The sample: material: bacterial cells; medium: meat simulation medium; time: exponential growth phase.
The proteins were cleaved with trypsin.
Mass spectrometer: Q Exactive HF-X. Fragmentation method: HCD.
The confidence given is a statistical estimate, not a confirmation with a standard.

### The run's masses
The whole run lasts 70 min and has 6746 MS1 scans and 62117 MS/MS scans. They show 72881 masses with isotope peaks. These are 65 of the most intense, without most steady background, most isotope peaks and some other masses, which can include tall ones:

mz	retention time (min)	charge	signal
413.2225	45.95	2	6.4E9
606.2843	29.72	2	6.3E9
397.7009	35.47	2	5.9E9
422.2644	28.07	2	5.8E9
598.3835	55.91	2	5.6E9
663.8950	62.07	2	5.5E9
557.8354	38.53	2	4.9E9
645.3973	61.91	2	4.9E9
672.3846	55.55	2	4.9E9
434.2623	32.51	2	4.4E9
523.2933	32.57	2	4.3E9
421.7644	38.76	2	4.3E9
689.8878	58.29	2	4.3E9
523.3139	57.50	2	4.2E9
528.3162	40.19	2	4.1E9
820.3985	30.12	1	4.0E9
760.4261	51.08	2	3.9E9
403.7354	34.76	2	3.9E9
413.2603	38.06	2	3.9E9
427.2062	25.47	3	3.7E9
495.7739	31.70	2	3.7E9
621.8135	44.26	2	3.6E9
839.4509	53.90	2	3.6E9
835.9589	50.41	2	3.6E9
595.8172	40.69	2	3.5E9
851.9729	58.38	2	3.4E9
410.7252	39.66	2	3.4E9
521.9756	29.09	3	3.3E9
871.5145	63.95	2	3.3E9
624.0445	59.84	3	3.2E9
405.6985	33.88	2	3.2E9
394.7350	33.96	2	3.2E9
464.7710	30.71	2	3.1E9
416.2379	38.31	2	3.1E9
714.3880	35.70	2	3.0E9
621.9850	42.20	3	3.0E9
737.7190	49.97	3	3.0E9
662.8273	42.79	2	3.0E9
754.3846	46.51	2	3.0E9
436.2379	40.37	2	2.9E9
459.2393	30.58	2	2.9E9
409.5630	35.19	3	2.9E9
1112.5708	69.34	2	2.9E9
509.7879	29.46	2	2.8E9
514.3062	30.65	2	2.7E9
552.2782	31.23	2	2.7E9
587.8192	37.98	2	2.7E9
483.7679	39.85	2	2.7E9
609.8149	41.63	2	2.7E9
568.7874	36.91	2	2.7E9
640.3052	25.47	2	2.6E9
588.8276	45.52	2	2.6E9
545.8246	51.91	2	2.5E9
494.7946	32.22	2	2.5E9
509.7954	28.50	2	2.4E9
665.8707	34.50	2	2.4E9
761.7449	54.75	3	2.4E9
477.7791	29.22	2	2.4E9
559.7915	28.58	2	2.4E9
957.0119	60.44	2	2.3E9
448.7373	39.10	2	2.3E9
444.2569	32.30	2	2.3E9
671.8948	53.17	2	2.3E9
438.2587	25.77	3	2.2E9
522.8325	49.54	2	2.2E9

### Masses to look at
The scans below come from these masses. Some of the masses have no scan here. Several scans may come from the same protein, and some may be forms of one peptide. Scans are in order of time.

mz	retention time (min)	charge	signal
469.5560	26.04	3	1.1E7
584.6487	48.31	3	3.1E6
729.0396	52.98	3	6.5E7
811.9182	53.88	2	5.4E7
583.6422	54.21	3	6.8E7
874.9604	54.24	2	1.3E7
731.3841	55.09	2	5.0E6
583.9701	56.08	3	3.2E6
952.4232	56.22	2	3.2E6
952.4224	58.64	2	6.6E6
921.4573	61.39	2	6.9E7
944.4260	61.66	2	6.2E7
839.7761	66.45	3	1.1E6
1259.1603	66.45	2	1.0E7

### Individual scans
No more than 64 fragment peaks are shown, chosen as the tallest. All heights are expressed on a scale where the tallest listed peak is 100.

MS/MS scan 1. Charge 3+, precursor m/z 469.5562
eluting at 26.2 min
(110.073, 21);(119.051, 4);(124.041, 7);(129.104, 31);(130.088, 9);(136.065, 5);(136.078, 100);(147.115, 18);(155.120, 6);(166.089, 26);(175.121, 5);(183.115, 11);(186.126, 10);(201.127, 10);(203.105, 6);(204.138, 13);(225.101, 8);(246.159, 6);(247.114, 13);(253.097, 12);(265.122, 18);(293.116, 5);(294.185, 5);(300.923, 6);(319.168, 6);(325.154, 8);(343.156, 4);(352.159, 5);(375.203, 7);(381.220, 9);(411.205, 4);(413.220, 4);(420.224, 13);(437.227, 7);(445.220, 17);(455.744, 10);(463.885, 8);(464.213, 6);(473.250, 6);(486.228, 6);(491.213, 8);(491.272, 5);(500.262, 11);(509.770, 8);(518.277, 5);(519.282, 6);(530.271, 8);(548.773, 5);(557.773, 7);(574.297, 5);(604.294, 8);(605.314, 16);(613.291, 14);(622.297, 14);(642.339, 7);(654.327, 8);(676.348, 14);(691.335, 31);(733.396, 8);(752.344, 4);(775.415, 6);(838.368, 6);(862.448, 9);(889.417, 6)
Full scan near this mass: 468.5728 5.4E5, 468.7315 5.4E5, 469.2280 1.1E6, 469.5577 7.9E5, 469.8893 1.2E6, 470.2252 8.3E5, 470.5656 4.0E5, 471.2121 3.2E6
Ion assignments: 147.115 y1, 294.185 y2, 381.220 y3, 518.277 y4, 605.314 y5, 676.348 y6, 775.415 y7, 862.448 y8, 500.262 y9++, 557.773 y10++, 622.297 y11++, 293.116 b2, 129.104 y1-H2O, 130.088 y1-NH3, 548.773 y10-H2O++, 613.291 y11-H2O++, 265.122 a2, 463.885 p-NH3+++, 225.101 internal HS, 253.097 internal DH, 110.073 immonium H, 136.078 immonium Y
Best candidate: YEDHSVASHSFK, 0.99
Protein: HD domain-containing protein (CKN69_00415, A0A2R7ZY34)

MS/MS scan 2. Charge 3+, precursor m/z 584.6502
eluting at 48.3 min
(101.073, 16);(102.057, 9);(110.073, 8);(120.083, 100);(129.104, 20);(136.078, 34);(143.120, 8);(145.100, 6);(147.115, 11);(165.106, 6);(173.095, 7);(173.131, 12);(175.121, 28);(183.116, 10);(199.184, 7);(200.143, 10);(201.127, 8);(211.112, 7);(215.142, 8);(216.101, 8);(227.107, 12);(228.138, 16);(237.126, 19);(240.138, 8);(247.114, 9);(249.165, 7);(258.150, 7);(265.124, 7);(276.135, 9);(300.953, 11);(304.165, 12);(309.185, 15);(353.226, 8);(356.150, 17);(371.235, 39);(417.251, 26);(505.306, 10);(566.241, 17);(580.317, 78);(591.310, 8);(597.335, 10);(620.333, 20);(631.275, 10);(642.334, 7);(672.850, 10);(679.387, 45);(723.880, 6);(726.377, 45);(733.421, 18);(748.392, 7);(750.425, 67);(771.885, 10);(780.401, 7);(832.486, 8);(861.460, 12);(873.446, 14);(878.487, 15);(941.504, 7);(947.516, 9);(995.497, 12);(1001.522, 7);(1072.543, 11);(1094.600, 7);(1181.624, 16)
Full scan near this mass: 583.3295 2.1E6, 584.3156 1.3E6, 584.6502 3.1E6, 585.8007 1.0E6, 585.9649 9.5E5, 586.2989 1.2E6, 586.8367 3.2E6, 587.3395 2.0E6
Ion assignments: 175.121 y1, 304.165 y2, 417.251 y3, 580.317 y4, 679.387 y5, 750.425 y6, 878.487 y7, 258.150 b2, 371.235 b3, 597.335 b5, 726.377 b6, 873.446 b7, 1072.543 b9, 861.460 y7-NH3, 240.138 b2-H2O, 353.226 b3-H2O, 780.401 b13-NH3++, 227.107 internal PE, 356.150 internal PEE, 101.073 immonium Q, 102.057 immonium E, 120.083 immonium F, 136.078 immonium Y
Best candidate: KEIPEEFQAVYLER isolated at M+1, 0.99
Protein: HD domain-containing protein (CKN69_00415, A0A2R7ZY34)

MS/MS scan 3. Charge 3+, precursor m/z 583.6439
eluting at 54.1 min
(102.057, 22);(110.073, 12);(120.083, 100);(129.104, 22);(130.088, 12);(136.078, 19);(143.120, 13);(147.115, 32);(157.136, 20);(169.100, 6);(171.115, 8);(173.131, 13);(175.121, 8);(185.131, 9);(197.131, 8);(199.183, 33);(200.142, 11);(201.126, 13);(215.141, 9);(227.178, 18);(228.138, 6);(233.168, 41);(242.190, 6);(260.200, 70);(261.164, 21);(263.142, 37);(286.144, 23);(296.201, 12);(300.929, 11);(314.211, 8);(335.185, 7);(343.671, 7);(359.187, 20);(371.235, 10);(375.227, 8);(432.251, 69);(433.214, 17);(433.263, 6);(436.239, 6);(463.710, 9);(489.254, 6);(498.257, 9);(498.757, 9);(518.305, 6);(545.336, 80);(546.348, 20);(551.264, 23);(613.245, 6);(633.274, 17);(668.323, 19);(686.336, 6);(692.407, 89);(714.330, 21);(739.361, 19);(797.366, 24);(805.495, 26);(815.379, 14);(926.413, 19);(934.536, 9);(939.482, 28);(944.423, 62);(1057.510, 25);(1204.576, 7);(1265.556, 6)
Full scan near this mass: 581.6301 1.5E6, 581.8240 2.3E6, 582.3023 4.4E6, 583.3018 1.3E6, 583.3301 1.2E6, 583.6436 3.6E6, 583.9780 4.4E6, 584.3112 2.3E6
Ion assignments: 147.115 y1, 260.200 y2, 375.227 y3, 432.251 y4, 545.336 y5, 692.407 y6, 805.495 y7, 934.536 y8, 185.131 b2, 436.239 b4, 551.264 b5, 714.330 b6, 815.379 b7, 944.423 b8, 1057.510 b9, 1204.576 b10, 129.104 y1-H2O, 130.088 y1-NH3, 242.190 y2-H2O, 797.366 b7-H2O, 926.413 b8-H2O, 463.710 b8-H2O++, 157.136 a2, 686.336 a6, 143.120 internal IG-CO, 171.115 internal IG, 200.142 internal LN-CO, 228.138 internal LN, 233.168 internal LF-CO, 261.164 internal LF, 286.144 internal IGD, 433.214 internal FIGD, 102.057 immonium E, 110.073 immonium H, 120.083 immonium F, 136.078 immonium Y
Best candidate: ALNHDYTELFIGDIK, 0.99
Protein: HD domain-containing protein (CKN69_00415, A0A2R7ZY34)

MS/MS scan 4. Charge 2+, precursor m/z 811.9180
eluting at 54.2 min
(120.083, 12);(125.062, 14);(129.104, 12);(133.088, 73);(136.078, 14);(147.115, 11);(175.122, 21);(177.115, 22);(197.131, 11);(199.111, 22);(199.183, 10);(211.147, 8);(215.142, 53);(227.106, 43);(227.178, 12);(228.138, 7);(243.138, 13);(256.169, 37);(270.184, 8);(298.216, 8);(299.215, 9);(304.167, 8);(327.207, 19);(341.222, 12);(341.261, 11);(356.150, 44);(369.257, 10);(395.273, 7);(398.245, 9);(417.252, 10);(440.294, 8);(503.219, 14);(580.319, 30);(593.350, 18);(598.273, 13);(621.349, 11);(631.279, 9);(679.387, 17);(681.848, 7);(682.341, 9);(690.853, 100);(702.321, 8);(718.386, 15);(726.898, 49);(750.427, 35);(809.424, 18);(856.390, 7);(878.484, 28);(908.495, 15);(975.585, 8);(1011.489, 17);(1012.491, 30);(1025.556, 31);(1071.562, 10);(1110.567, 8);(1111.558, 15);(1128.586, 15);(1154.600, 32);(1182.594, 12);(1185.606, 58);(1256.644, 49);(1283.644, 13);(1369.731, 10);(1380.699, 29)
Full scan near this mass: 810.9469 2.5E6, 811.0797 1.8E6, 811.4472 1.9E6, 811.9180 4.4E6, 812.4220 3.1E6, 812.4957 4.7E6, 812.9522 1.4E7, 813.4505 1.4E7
Ion assignments: 175.122 y1, 304.167 y2, 417.252 y3, 580.319 y4, 679.387 y5, 750.427 y6, 878.484 y7, 1025.556 y8, 1154.600 y9, 1283.644 y10, 1380.699 y11, 690.853 y11++, 243.138 b2, 681.848 y11-H2O++, 682.341 y11-NH3++, 856.390 b7-NH3, 215.142 a2, 356.150 internal PEE, 503.219 internal PEEF, 631.279 internal PEEFQ, 702.321 internal PEEFQA, 120.083 immonium F, 136.078 immonium Y
Best candidate: EIPEEFQAVYLER, 0.98
Protein: HD domain-containing protein (CKN69_00415, A0A2R7ZY34)
Probable second peptide in the scan: LLAAAAVGVTSDTFER [z=2] - 227.178 b2, 298.216 b3, 369.257 b4, 440.294 b5, 1011.489 y9

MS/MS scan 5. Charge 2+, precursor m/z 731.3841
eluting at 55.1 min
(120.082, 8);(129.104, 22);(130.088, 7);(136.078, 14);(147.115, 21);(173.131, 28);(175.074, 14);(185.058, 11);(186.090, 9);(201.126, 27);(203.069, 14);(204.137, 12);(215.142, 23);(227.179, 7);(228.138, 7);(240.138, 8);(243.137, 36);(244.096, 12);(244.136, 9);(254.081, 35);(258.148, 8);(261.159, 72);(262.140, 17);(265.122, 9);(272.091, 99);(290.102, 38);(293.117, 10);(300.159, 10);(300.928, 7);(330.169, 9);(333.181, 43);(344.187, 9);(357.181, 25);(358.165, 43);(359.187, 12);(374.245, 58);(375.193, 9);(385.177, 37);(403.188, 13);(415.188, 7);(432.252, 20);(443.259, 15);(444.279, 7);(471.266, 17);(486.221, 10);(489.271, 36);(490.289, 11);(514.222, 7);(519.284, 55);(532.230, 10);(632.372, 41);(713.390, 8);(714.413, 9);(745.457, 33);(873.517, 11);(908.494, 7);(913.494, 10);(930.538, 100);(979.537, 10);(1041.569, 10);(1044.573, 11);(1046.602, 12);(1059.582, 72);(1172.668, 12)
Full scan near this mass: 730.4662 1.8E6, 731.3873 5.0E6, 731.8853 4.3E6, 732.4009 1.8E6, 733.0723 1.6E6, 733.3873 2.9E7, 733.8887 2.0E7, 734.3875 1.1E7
Ion assignments: 147.115 y1, 262.140 y2, 333.181 y3, 432.252 y4, 519.284 y5, 632.372 y6, 745.457 y7, 873.517 y8, 930.538 y9, 1059.582 y10, 1172.668 y11, 203.069 b2, 290.102 b3, 403.188 b4, 532.230 b5, 129.104 y1-H2O, 130.088 y1-NH3, 244.136 y2-H2O, 1041.569 y10-H2O, 185.058 b2-H2O, 272.091 b3-H2O, 385.177 b4-H2O, 514.222 b5-H2O, 175.074 a2, 375.193 a4, 173.131 internal SL-CO, 186.090 internal GQ, 201.126 internal SL, 215.142 internal LE-CO, 227.179 internal IL, 240.138 internal SVA-H2O, 243.137 internal LE, 258.148 internal SVA, 300.159 internal LEG, 330.169 internal SLE
Best candidate: DSSLEGQILSVADK, 0.99
Protein: HD domain-containing protein (CKN69_00415, A0A2R7ZY34)

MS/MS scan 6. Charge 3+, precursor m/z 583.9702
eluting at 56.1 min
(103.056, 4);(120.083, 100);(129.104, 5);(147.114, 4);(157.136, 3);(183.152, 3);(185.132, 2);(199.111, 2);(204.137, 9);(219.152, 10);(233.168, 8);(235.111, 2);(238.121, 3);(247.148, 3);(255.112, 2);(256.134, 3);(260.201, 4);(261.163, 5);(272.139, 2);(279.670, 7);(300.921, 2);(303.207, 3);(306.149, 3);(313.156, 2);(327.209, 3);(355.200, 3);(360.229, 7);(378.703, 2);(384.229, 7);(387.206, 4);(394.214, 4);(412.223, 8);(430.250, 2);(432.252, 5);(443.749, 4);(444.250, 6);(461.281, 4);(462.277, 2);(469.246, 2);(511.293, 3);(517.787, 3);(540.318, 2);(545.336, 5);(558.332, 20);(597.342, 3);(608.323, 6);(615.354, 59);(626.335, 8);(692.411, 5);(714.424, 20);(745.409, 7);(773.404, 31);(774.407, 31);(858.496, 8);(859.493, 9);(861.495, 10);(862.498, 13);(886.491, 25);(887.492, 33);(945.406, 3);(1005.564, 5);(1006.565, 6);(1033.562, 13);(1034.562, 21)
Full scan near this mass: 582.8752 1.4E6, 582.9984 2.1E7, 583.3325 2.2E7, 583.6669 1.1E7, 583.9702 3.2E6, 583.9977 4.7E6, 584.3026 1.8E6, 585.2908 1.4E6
Compared with scan 3, the neutral mass is about 0.98 Da heavier. The peaks in common include that scan's b2, y1, y2, y4, y5 and y6. Shifted by that mass: scan 3's b8 to 945.406.
Ion assignments: 147.114 y1, 260.201 y2, 432.252 y4, 545.336 y5, 692.411 y6, 185.132 b2, 945.406 b8, 129.104 y1-H2O, 157.136 a2, 120.083 immonium F
Best candidate: ALN(+0.98)HDYTELFIGDIK, 0.80
Protein: HD domain-containing protein (CKN69_00415, A0A2R7ZY34), if the peptide is right

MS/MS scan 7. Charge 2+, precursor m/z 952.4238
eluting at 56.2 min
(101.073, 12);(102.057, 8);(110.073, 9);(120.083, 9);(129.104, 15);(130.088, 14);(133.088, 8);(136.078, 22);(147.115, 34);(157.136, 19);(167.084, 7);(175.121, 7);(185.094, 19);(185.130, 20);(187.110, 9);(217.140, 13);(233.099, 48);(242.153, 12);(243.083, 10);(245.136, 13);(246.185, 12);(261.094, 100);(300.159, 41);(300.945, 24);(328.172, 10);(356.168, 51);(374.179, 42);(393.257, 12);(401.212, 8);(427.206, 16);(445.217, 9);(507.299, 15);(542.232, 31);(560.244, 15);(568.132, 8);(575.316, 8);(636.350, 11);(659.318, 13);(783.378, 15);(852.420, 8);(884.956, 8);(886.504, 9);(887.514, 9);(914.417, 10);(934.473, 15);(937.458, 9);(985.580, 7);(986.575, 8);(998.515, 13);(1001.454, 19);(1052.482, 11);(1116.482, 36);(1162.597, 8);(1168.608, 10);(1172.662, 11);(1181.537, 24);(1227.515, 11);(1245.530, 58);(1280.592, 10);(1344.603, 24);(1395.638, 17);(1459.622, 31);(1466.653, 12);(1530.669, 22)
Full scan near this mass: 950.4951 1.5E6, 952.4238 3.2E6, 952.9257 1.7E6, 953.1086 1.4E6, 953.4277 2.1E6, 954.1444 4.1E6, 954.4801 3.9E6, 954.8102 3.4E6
Ion assignments: 147.115 y1, 246.185 y2, 393.257 y3, 507.299 y4, 636.350 y5, 783.378 y6, 914.417 y7, 1001.454 y8, 1116.482 y9, 1245.530 y10, 1344.603 y11, 1459.622 y12, 1530.669 y13, 261.094 b2, 374.179 b3, 445.217 b4, 560.244 b5, 659.318 b6, 129.104 y1-H2O, 130.088 y1-NH3, 937.458 y8-CH4SO, 1052.482 y9-CH4SO, 1181.537 y10-CH4SO, 1227.515 y10-H2O, 1280.592 y11-CH4SO, 243.083 b2-H2O, 356.168 b3-H2O, 427.206 b4-H2O, 542.232 b5-H2O, 102.057 a1, 233.099 a2, 157.136 internal LA-CO, 185.130 internal LA, 217.140 internal ML-CO, 245.136 internal ML, 300.159 internal LAD, 120.083 immonium F
Best candidate: EMLADVEDSMM(+15.99)ENFVK, 0.95
Protein: HD domain-containing protein (CKN69_00415, A0A2R7ZY34)

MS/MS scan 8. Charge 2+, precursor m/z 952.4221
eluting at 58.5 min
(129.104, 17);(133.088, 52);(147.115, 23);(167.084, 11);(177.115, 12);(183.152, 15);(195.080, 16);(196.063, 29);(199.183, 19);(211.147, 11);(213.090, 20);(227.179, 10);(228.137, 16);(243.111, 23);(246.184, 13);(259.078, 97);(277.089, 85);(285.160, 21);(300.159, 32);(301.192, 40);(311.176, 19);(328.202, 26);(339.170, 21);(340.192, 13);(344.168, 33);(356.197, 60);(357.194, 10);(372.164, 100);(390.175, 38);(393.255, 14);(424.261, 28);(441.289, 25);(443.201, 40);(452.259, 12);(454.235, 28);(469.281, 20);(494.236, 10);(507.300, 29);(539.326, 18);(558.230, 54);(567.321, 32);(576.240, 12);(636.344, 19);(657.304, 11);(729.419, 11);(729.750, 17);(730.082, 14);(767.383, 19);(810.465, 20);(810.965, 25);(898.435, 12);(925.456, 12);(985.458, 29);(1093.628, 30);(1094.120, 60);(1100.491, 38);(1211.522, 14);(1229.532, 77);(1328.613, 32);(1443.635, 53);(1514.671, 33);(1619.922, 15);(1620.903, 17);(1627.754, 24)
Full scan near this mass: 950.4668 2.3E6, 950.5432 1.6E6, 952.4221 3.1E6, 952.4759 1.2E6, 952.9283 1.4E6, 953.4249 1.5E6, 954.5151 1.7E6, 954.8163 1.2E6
The same precursor as scan 7, but 2 min later. A modification may sit on another residue here, which would move the fragments between the two sites. Recurring here: that scan's y1, y2, y3, y4 and y5.
Ion assignments: 147.115 y1, 246.184 y2, 393.255 y3, 507.300 y4, 636.344 y5, 767.383 y6, 898.435 y7, 985.458 y8, 1100.491 y9, 1229.532 y10, 1328.613 y11, 1443.635 y12, 1514.671 y13, 1627.754 y14, 277.089 b2, 390.175 b3, 576.240 b5, 129.104 y1-H2O, 1211.522 y10-H2O, 213.090 b2-CH4SO, 259.078 b2-H2O, 372.164 b3-H2O, 443.201 b4-H2O, 558.230 b5-H2O, 657.304 b6-H2O, 300.159 internal LAD
Best candidate: EM(+15.99)LADVEDSMMENFVK, 0.99
Protein: HD domain-containing protein (CKN69_00415, A0A2R7ZY34)

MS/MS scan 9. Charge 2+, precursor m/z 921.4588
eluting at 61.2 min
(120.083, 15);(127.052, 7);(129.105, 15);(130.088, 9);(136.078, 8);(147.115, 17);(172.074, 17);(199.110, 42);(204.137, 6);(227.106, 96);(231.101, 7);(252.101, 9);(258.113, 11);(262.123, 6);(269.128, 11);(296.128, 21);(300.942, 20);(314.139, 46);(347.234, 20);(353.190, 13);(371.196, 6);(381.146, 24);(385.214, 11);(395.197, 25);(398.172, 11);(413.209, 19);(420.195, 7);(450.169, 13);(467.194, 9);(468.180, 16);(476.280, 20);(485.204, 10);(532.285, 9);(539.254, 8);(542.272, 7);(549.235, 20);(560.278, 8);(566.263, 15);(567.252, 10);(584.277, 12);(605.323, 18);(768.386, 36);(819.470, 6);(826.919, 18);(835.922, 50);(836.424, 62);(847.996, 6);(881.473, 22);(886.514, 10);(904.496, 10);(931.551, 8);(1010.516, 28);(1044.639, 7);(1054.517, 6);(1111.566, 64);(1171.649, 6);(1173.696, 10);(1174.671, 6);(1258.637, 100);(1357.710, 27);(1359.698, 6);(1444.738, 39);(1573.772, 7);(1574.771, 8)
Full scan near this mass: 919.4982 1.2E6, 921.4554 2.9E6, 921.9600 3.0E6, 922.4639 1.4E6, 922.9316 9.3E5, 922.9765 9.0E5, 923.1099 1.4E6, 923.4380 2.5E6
Ion assignments: 147.115 y1, 347.234 y3, 476.280 y4, 605.323 y5, 768.386 y6, 881.473 y7, 1010.516 y8, 1111.566 y9, 1258.637 y10, 1357.710 y11, 1444.738 y12, 1573.772 y13, 835.922 y14++, 172.074 b2, 269.128 b3, 398.172 b4, 485.204 b5, 584.277 b6, 129.105 y1-H2O, 130.088 y1-NH3, 826.919 y14-H2O++, 252.101 b3-NH3, 381.146 b4-NH3, 467.194 b5-H2O, 468.180 b5-NH3, 566.263 b6-H2O, 567.252 b6-NH3, 199.110 internal PE-CO, 227.106 internal PE, 231.101 internal TE, 296.128 internal PES-H2O, 314.139 internal PES, 413.209 internal PESV, 560.278 internal PESVF, 120.083 immonium F, 136.078 immonium Y, 836.424 y14++ M+1, 1574.771 y13 M+1
Best candidate: GNPESVFTEIYEESLK, 0.99
Protein: HD domain-containing protein (CKN69_00415, A0A2R7ZY34)

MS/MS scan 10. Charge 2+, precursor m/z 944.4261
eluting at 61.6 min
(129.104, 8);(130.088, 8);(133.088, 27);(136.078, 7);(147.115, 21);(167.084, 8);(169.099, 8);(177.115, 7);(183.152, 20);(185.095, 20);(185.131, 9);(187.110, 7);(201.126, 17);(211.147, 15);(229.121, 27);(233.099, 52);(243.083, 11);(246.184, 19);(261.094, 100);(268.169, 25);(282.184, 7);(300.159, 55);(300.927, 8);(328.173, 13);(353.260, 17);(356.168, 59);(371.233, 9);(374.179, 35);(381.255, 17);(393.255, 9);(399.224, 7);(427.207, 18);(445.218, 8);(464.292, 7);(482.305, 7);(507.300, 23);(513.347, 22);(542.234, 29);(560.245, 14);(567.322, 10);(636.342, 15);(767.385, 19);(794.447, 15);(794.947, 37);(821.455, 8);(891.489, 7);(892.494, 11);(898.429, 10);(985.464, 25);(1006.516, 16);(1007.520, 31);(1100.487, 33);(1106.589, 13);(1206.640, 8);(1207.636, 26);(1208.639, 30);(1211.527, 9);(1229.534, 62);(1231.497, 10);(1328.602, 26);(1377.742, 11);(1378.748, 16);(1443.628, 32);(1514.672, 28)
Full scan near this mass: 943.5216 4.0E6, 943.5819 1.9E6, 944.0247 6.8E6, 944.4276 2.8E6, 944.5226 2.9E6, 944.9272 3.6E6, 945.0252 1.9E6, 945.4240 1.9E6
Against scan 8, the neutral mass is about 15.99 Da lighter. Shared peaks include scan 8's y6, y7, y8, y9, y10, y11, y12 and y13. Moved by the same mass: scan 8's b2 to 261.094, b3 to 374.179, b5 to 560.245.
Ion assignments: 147.115 y1, 246.184 y2, 393.255 y3, 507.300 y4, 636.342 y5, 767.385 y6, 898.429 y7, 985.464 y8, 1100.487 y9, 1229.534 y10, 1328.602 y11, 1443.628 y12, 1514.672 y13, 261.094 b2, 374.179 b3, 445.218 b4, 560.245 b5, 129.104 y1-H2O, 130.088 y1-NH3, 1211.527 y10-H2O, 243.083 b2-H2O, 356.168 b3-H2O, 427.207 b4-H2O, 542.234 b5-H2O, 233.099 a2, 185.131 internal LA, 201.126 internal VE-CO, 229.121 internal VE, 300.159 internal LAD
Best candidate: EMLADVEDSMMENFVK, 0.99
Protein: HD domain-containing protein (CKN69_00415, A0A2R7ZY34)

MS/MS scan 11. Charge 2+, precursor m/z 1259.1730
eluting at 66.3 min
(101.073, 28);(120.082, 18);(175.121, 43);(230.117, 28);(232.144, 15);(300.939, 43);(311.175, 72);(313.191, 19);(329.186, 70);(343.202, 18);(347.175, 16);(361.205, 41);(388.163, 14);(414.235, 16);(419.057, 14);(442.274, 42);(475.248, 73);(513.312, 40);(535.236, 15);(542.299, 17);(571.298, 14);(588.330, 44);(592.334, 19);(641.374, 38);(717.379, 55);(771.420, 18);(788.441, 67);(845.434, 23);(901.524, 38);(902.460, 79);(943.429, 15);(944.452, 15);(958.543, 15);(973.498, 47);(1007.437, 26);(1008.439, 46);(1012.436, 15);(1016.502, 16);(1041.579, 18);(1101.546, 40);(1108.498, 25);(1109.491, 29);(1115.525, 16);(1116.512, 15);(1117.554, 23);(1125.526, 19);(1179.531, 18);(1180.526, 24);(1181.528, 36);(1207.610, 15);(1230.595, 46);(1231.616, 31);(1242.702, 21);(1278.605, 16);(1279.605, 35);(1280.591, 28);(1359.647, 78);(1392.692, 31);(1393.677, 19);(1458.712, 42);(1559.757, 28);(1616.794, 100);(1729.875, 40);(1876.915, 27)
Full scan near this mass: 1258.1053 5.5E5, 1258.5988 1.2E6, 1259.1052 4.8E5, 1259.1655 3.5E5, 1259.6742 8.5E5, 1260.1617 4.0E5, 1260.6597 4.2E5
Ion assignments: 175.121 y1, 361.205 y2, 475.248 y3, 588.330 y4, 717.379 y5, 845.434 y6, 902.460 y7, 973.498 y8, 1101.546 y9, 1230.595 y10, 1359.647 y11, 1458.712 y12, 1559.757 y13, 1616.794 y14, 1729.875 y15, 1876.915 y16, 329.186 b3, 442.274 b4, 513.312 b5, 641.374 b6, 788.441 b7, 901.524 b8, 958.543 b9, 571.298 y4-NH3, 311.175 b3-H2O, 771.420 b7-NH3, 1041.579 b10-H2O, 230.117 internal TQ, 313.191 internal QIA, 343.202 internal TQI, 347.175 internal AQF, 101.073 immonium Q, 120.082 immonium F
Best candidate: VTQIAQFLGTVEEQAGQEINWR, 0.90
Protein: HD domain-containing protein (CKN69_00415, A0A2R7ZY34)

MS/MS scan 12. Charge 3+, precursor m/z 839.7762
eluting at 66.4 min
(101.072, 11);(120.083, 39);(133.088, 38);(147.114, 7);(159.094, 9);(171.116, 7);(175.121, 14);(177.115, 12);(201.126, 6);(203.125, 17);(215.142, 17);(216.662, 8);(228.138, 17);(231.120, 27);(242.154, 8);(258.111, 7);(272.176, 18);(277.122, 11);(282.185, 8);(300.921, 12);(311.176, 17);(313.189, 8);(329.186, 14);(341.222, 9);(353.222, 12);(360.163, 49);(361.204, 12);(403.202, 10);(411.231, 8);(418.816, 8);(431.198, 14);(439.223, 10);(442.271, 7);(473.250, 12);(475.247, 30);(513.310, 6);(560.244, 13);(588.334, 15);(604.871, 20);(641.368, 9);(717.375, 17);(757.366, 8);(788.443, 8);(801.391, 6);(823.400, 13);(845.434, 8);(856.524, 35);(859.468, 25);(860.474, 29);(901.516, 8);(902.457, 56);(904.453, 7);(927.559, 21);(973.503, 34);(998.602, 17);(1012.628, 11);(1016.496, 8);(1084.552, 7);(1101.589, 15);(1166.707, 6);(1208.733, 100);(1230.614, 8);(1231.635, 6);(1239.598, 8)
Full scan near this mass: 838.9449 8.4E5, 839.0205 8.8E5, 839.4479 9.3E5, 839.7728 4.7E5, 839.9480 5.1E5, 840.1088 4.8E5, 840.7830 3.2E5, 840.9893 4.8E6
The same neutral mass as scan 11, at another charge and at about the same time. Shared peaks include scan 11's y2, y3, y4, y5, y6, y7, y8 and y10.
Ion assignments: 175.121 y1, 361.204 y2, 475.247 y3, 588.334 y4, 717.375 y5, 845.434 y6, 902.457 y7, 973.503 y8, 1230.614 y10, 201.126 b2, 329.186 b3, 442.271 b4, 513.310 b5, 641.368 b6, 788.443 b7, 901.516 b8, 311.176 b3-H2O, 313.189 internal QIA, 101.072 immonium Q, 120.083 immonium F, 159.094 immonium W
Best candidate: VTQIAQFLGTVEEQAGQEINWR, 0.99
Protein: HD domain-containing protein (CKN69_00415, A0A2R7ZY34)

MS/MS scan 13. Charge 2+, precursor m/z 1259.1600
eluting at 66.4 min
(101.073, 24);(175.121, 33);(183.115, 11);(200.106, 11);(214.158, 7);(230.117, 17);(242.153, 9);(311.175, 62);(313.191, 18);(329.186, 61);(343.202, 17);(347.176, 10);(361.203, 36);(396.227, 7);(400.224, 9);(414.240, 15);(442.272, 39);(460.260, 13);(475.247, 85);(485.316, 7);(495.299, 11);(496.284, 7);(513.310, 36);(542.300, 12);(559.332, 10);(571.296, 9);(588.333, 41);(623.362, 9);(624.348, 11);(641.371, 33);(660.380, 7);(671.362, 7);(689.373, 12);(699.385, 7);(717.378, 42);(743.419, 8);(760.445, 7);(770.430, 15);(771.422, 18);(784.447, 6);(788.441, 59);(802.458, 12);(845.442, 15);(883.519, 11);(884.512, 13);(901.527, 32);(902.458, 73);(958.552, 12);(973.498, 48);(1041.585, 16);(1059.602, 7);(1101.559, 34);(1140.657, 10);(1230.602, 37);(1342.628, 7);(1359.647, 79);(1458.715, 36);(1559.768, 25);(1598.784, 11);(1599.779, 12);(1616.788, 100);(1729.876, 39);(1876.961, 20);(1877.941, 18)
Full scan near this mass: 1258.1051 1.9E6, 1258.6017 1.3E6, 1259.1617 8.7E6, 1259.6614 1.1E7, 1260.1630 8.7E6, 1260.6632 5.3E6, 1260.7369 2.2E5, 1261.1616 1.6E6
Same neutral mass as scan 12, in a different charge state and at about the same time. Recurring here: scan 12's y2, y3, y4, y5, y6, y7, y8 and y10.
Ion assignments: 175.121 y1, 361.203 y2, 475.247 y3, 588.333 y4, 717.378 y5, 845.442 y6, 902.458 y7, 973.498 y8, 1101.559 y9, 1230.602 y10, 1359.647 y11, 1458.715 y12, 1559.768 y13, 1616.788 y14, 1729.876 y15, 1876.961 y16, 329.186 b3, 442.272 b4, 513.310 b5, 641.371 b6, 788.441 b7, 901.527 b8, 958.552 b9, 1059.602 b10, 1342.628 y11-NH3, 1598.784 y14-H2O, 183.115 b2-H2O, 311.175 b3-H2O, 495.299 b5-H2O, 496.284 b5-NH3, 623.362 b6-H2O, 624.348 b6-NH3, 770.430 b7-H2O, 771.422 b7-NH3, 883.519 b8-H2O, 1041.585 b10-H2O, 1140.657 b11-H2O, 485.316 a5, 760.445 a7, 200.106 internal AQ, 214.158 internal QI-CO, 230.117 internal TQ, 242.153 internal QI, 313.191 internal QIA, 343.202 internal TQI, 347.176 internal AQF, 414.240 internal TQIA, 460.260 internal IAQF, 101.073 immonium Q, 1599.779 y14-H2O M+1
Best candidate: VTQIAQFLGTVEEQAGQEINWR, 0.99
Protein: HD domain-containing protein (CKN69_00415, A0A2R7ZY34)

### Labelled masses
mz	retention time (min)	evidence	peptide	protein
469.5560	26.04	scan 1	YEDHSVASHSFK	HD domain-containing protein (A0A2R7ZY34)
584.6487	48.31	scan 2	KEIPEEFQAVYLER isolated at M+1	HD domain-containing protein (A0A2R7ZY34)
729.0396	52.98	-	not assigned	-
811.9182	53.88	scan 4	EIPEEFQAVYLER	HD domain-containing protein (A0A2R7ZY34)
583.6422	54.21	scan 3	ALNHDYTELFIGDIK	HD domain-containing protein (A0A2R7ZY34)
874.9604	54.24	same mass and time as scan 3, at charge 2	ALNHDYTELFIGDIK	HD domain-containing protein (A0A2R7ZY34)
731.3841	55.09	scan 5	DSSLEGQILSVADK	HD domain-containing protein (A0A2R7ZY34)
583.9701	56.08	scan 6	ALN(+0.98)HDYTELFIGDIK (uncertain)	HD domain-containing protein (A0A2R7ZY34), if the peptide is right
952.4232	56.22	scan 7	EMLADVEDSMM(+15.99)ENFVK	HD domain-containing protein (A0A2R7ZY34)
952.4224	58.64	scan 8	EM(+15.99)LADVEDSMMENFVK	HD domain-containing protein (A0A2R7ZY34)
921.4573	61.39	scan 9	GNPESVFTEIYEESLK	HD domain-containing protein (A0A2R7ZY34)
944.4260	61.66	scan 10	EMLADVEDSMMENFVK	HD domain-containing protein (A0A2R7ZY34)
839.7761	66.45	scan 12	VTQIAQFLGTVEEQAGQEINWR	HD domain-containing protein (A0A2R7ZY34)
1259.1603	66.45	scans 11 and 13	VTQIAQFLGTVEEQAGQEINWR	HD domain-containing protein (A0A2R7ZY34)

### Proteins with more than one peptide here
- Scans 1, 2, 3, 4, 5, 7, 8, 9, 10, 11, 12 and 13: 8 peptides of HD domain-containing protein (CKN69_00415, A0A2R7ZY34). These scans cover residues 25-58, 64-78, 90-119, 125-138 and 152-167 of its 213 residues. Scan 6 may belong here too.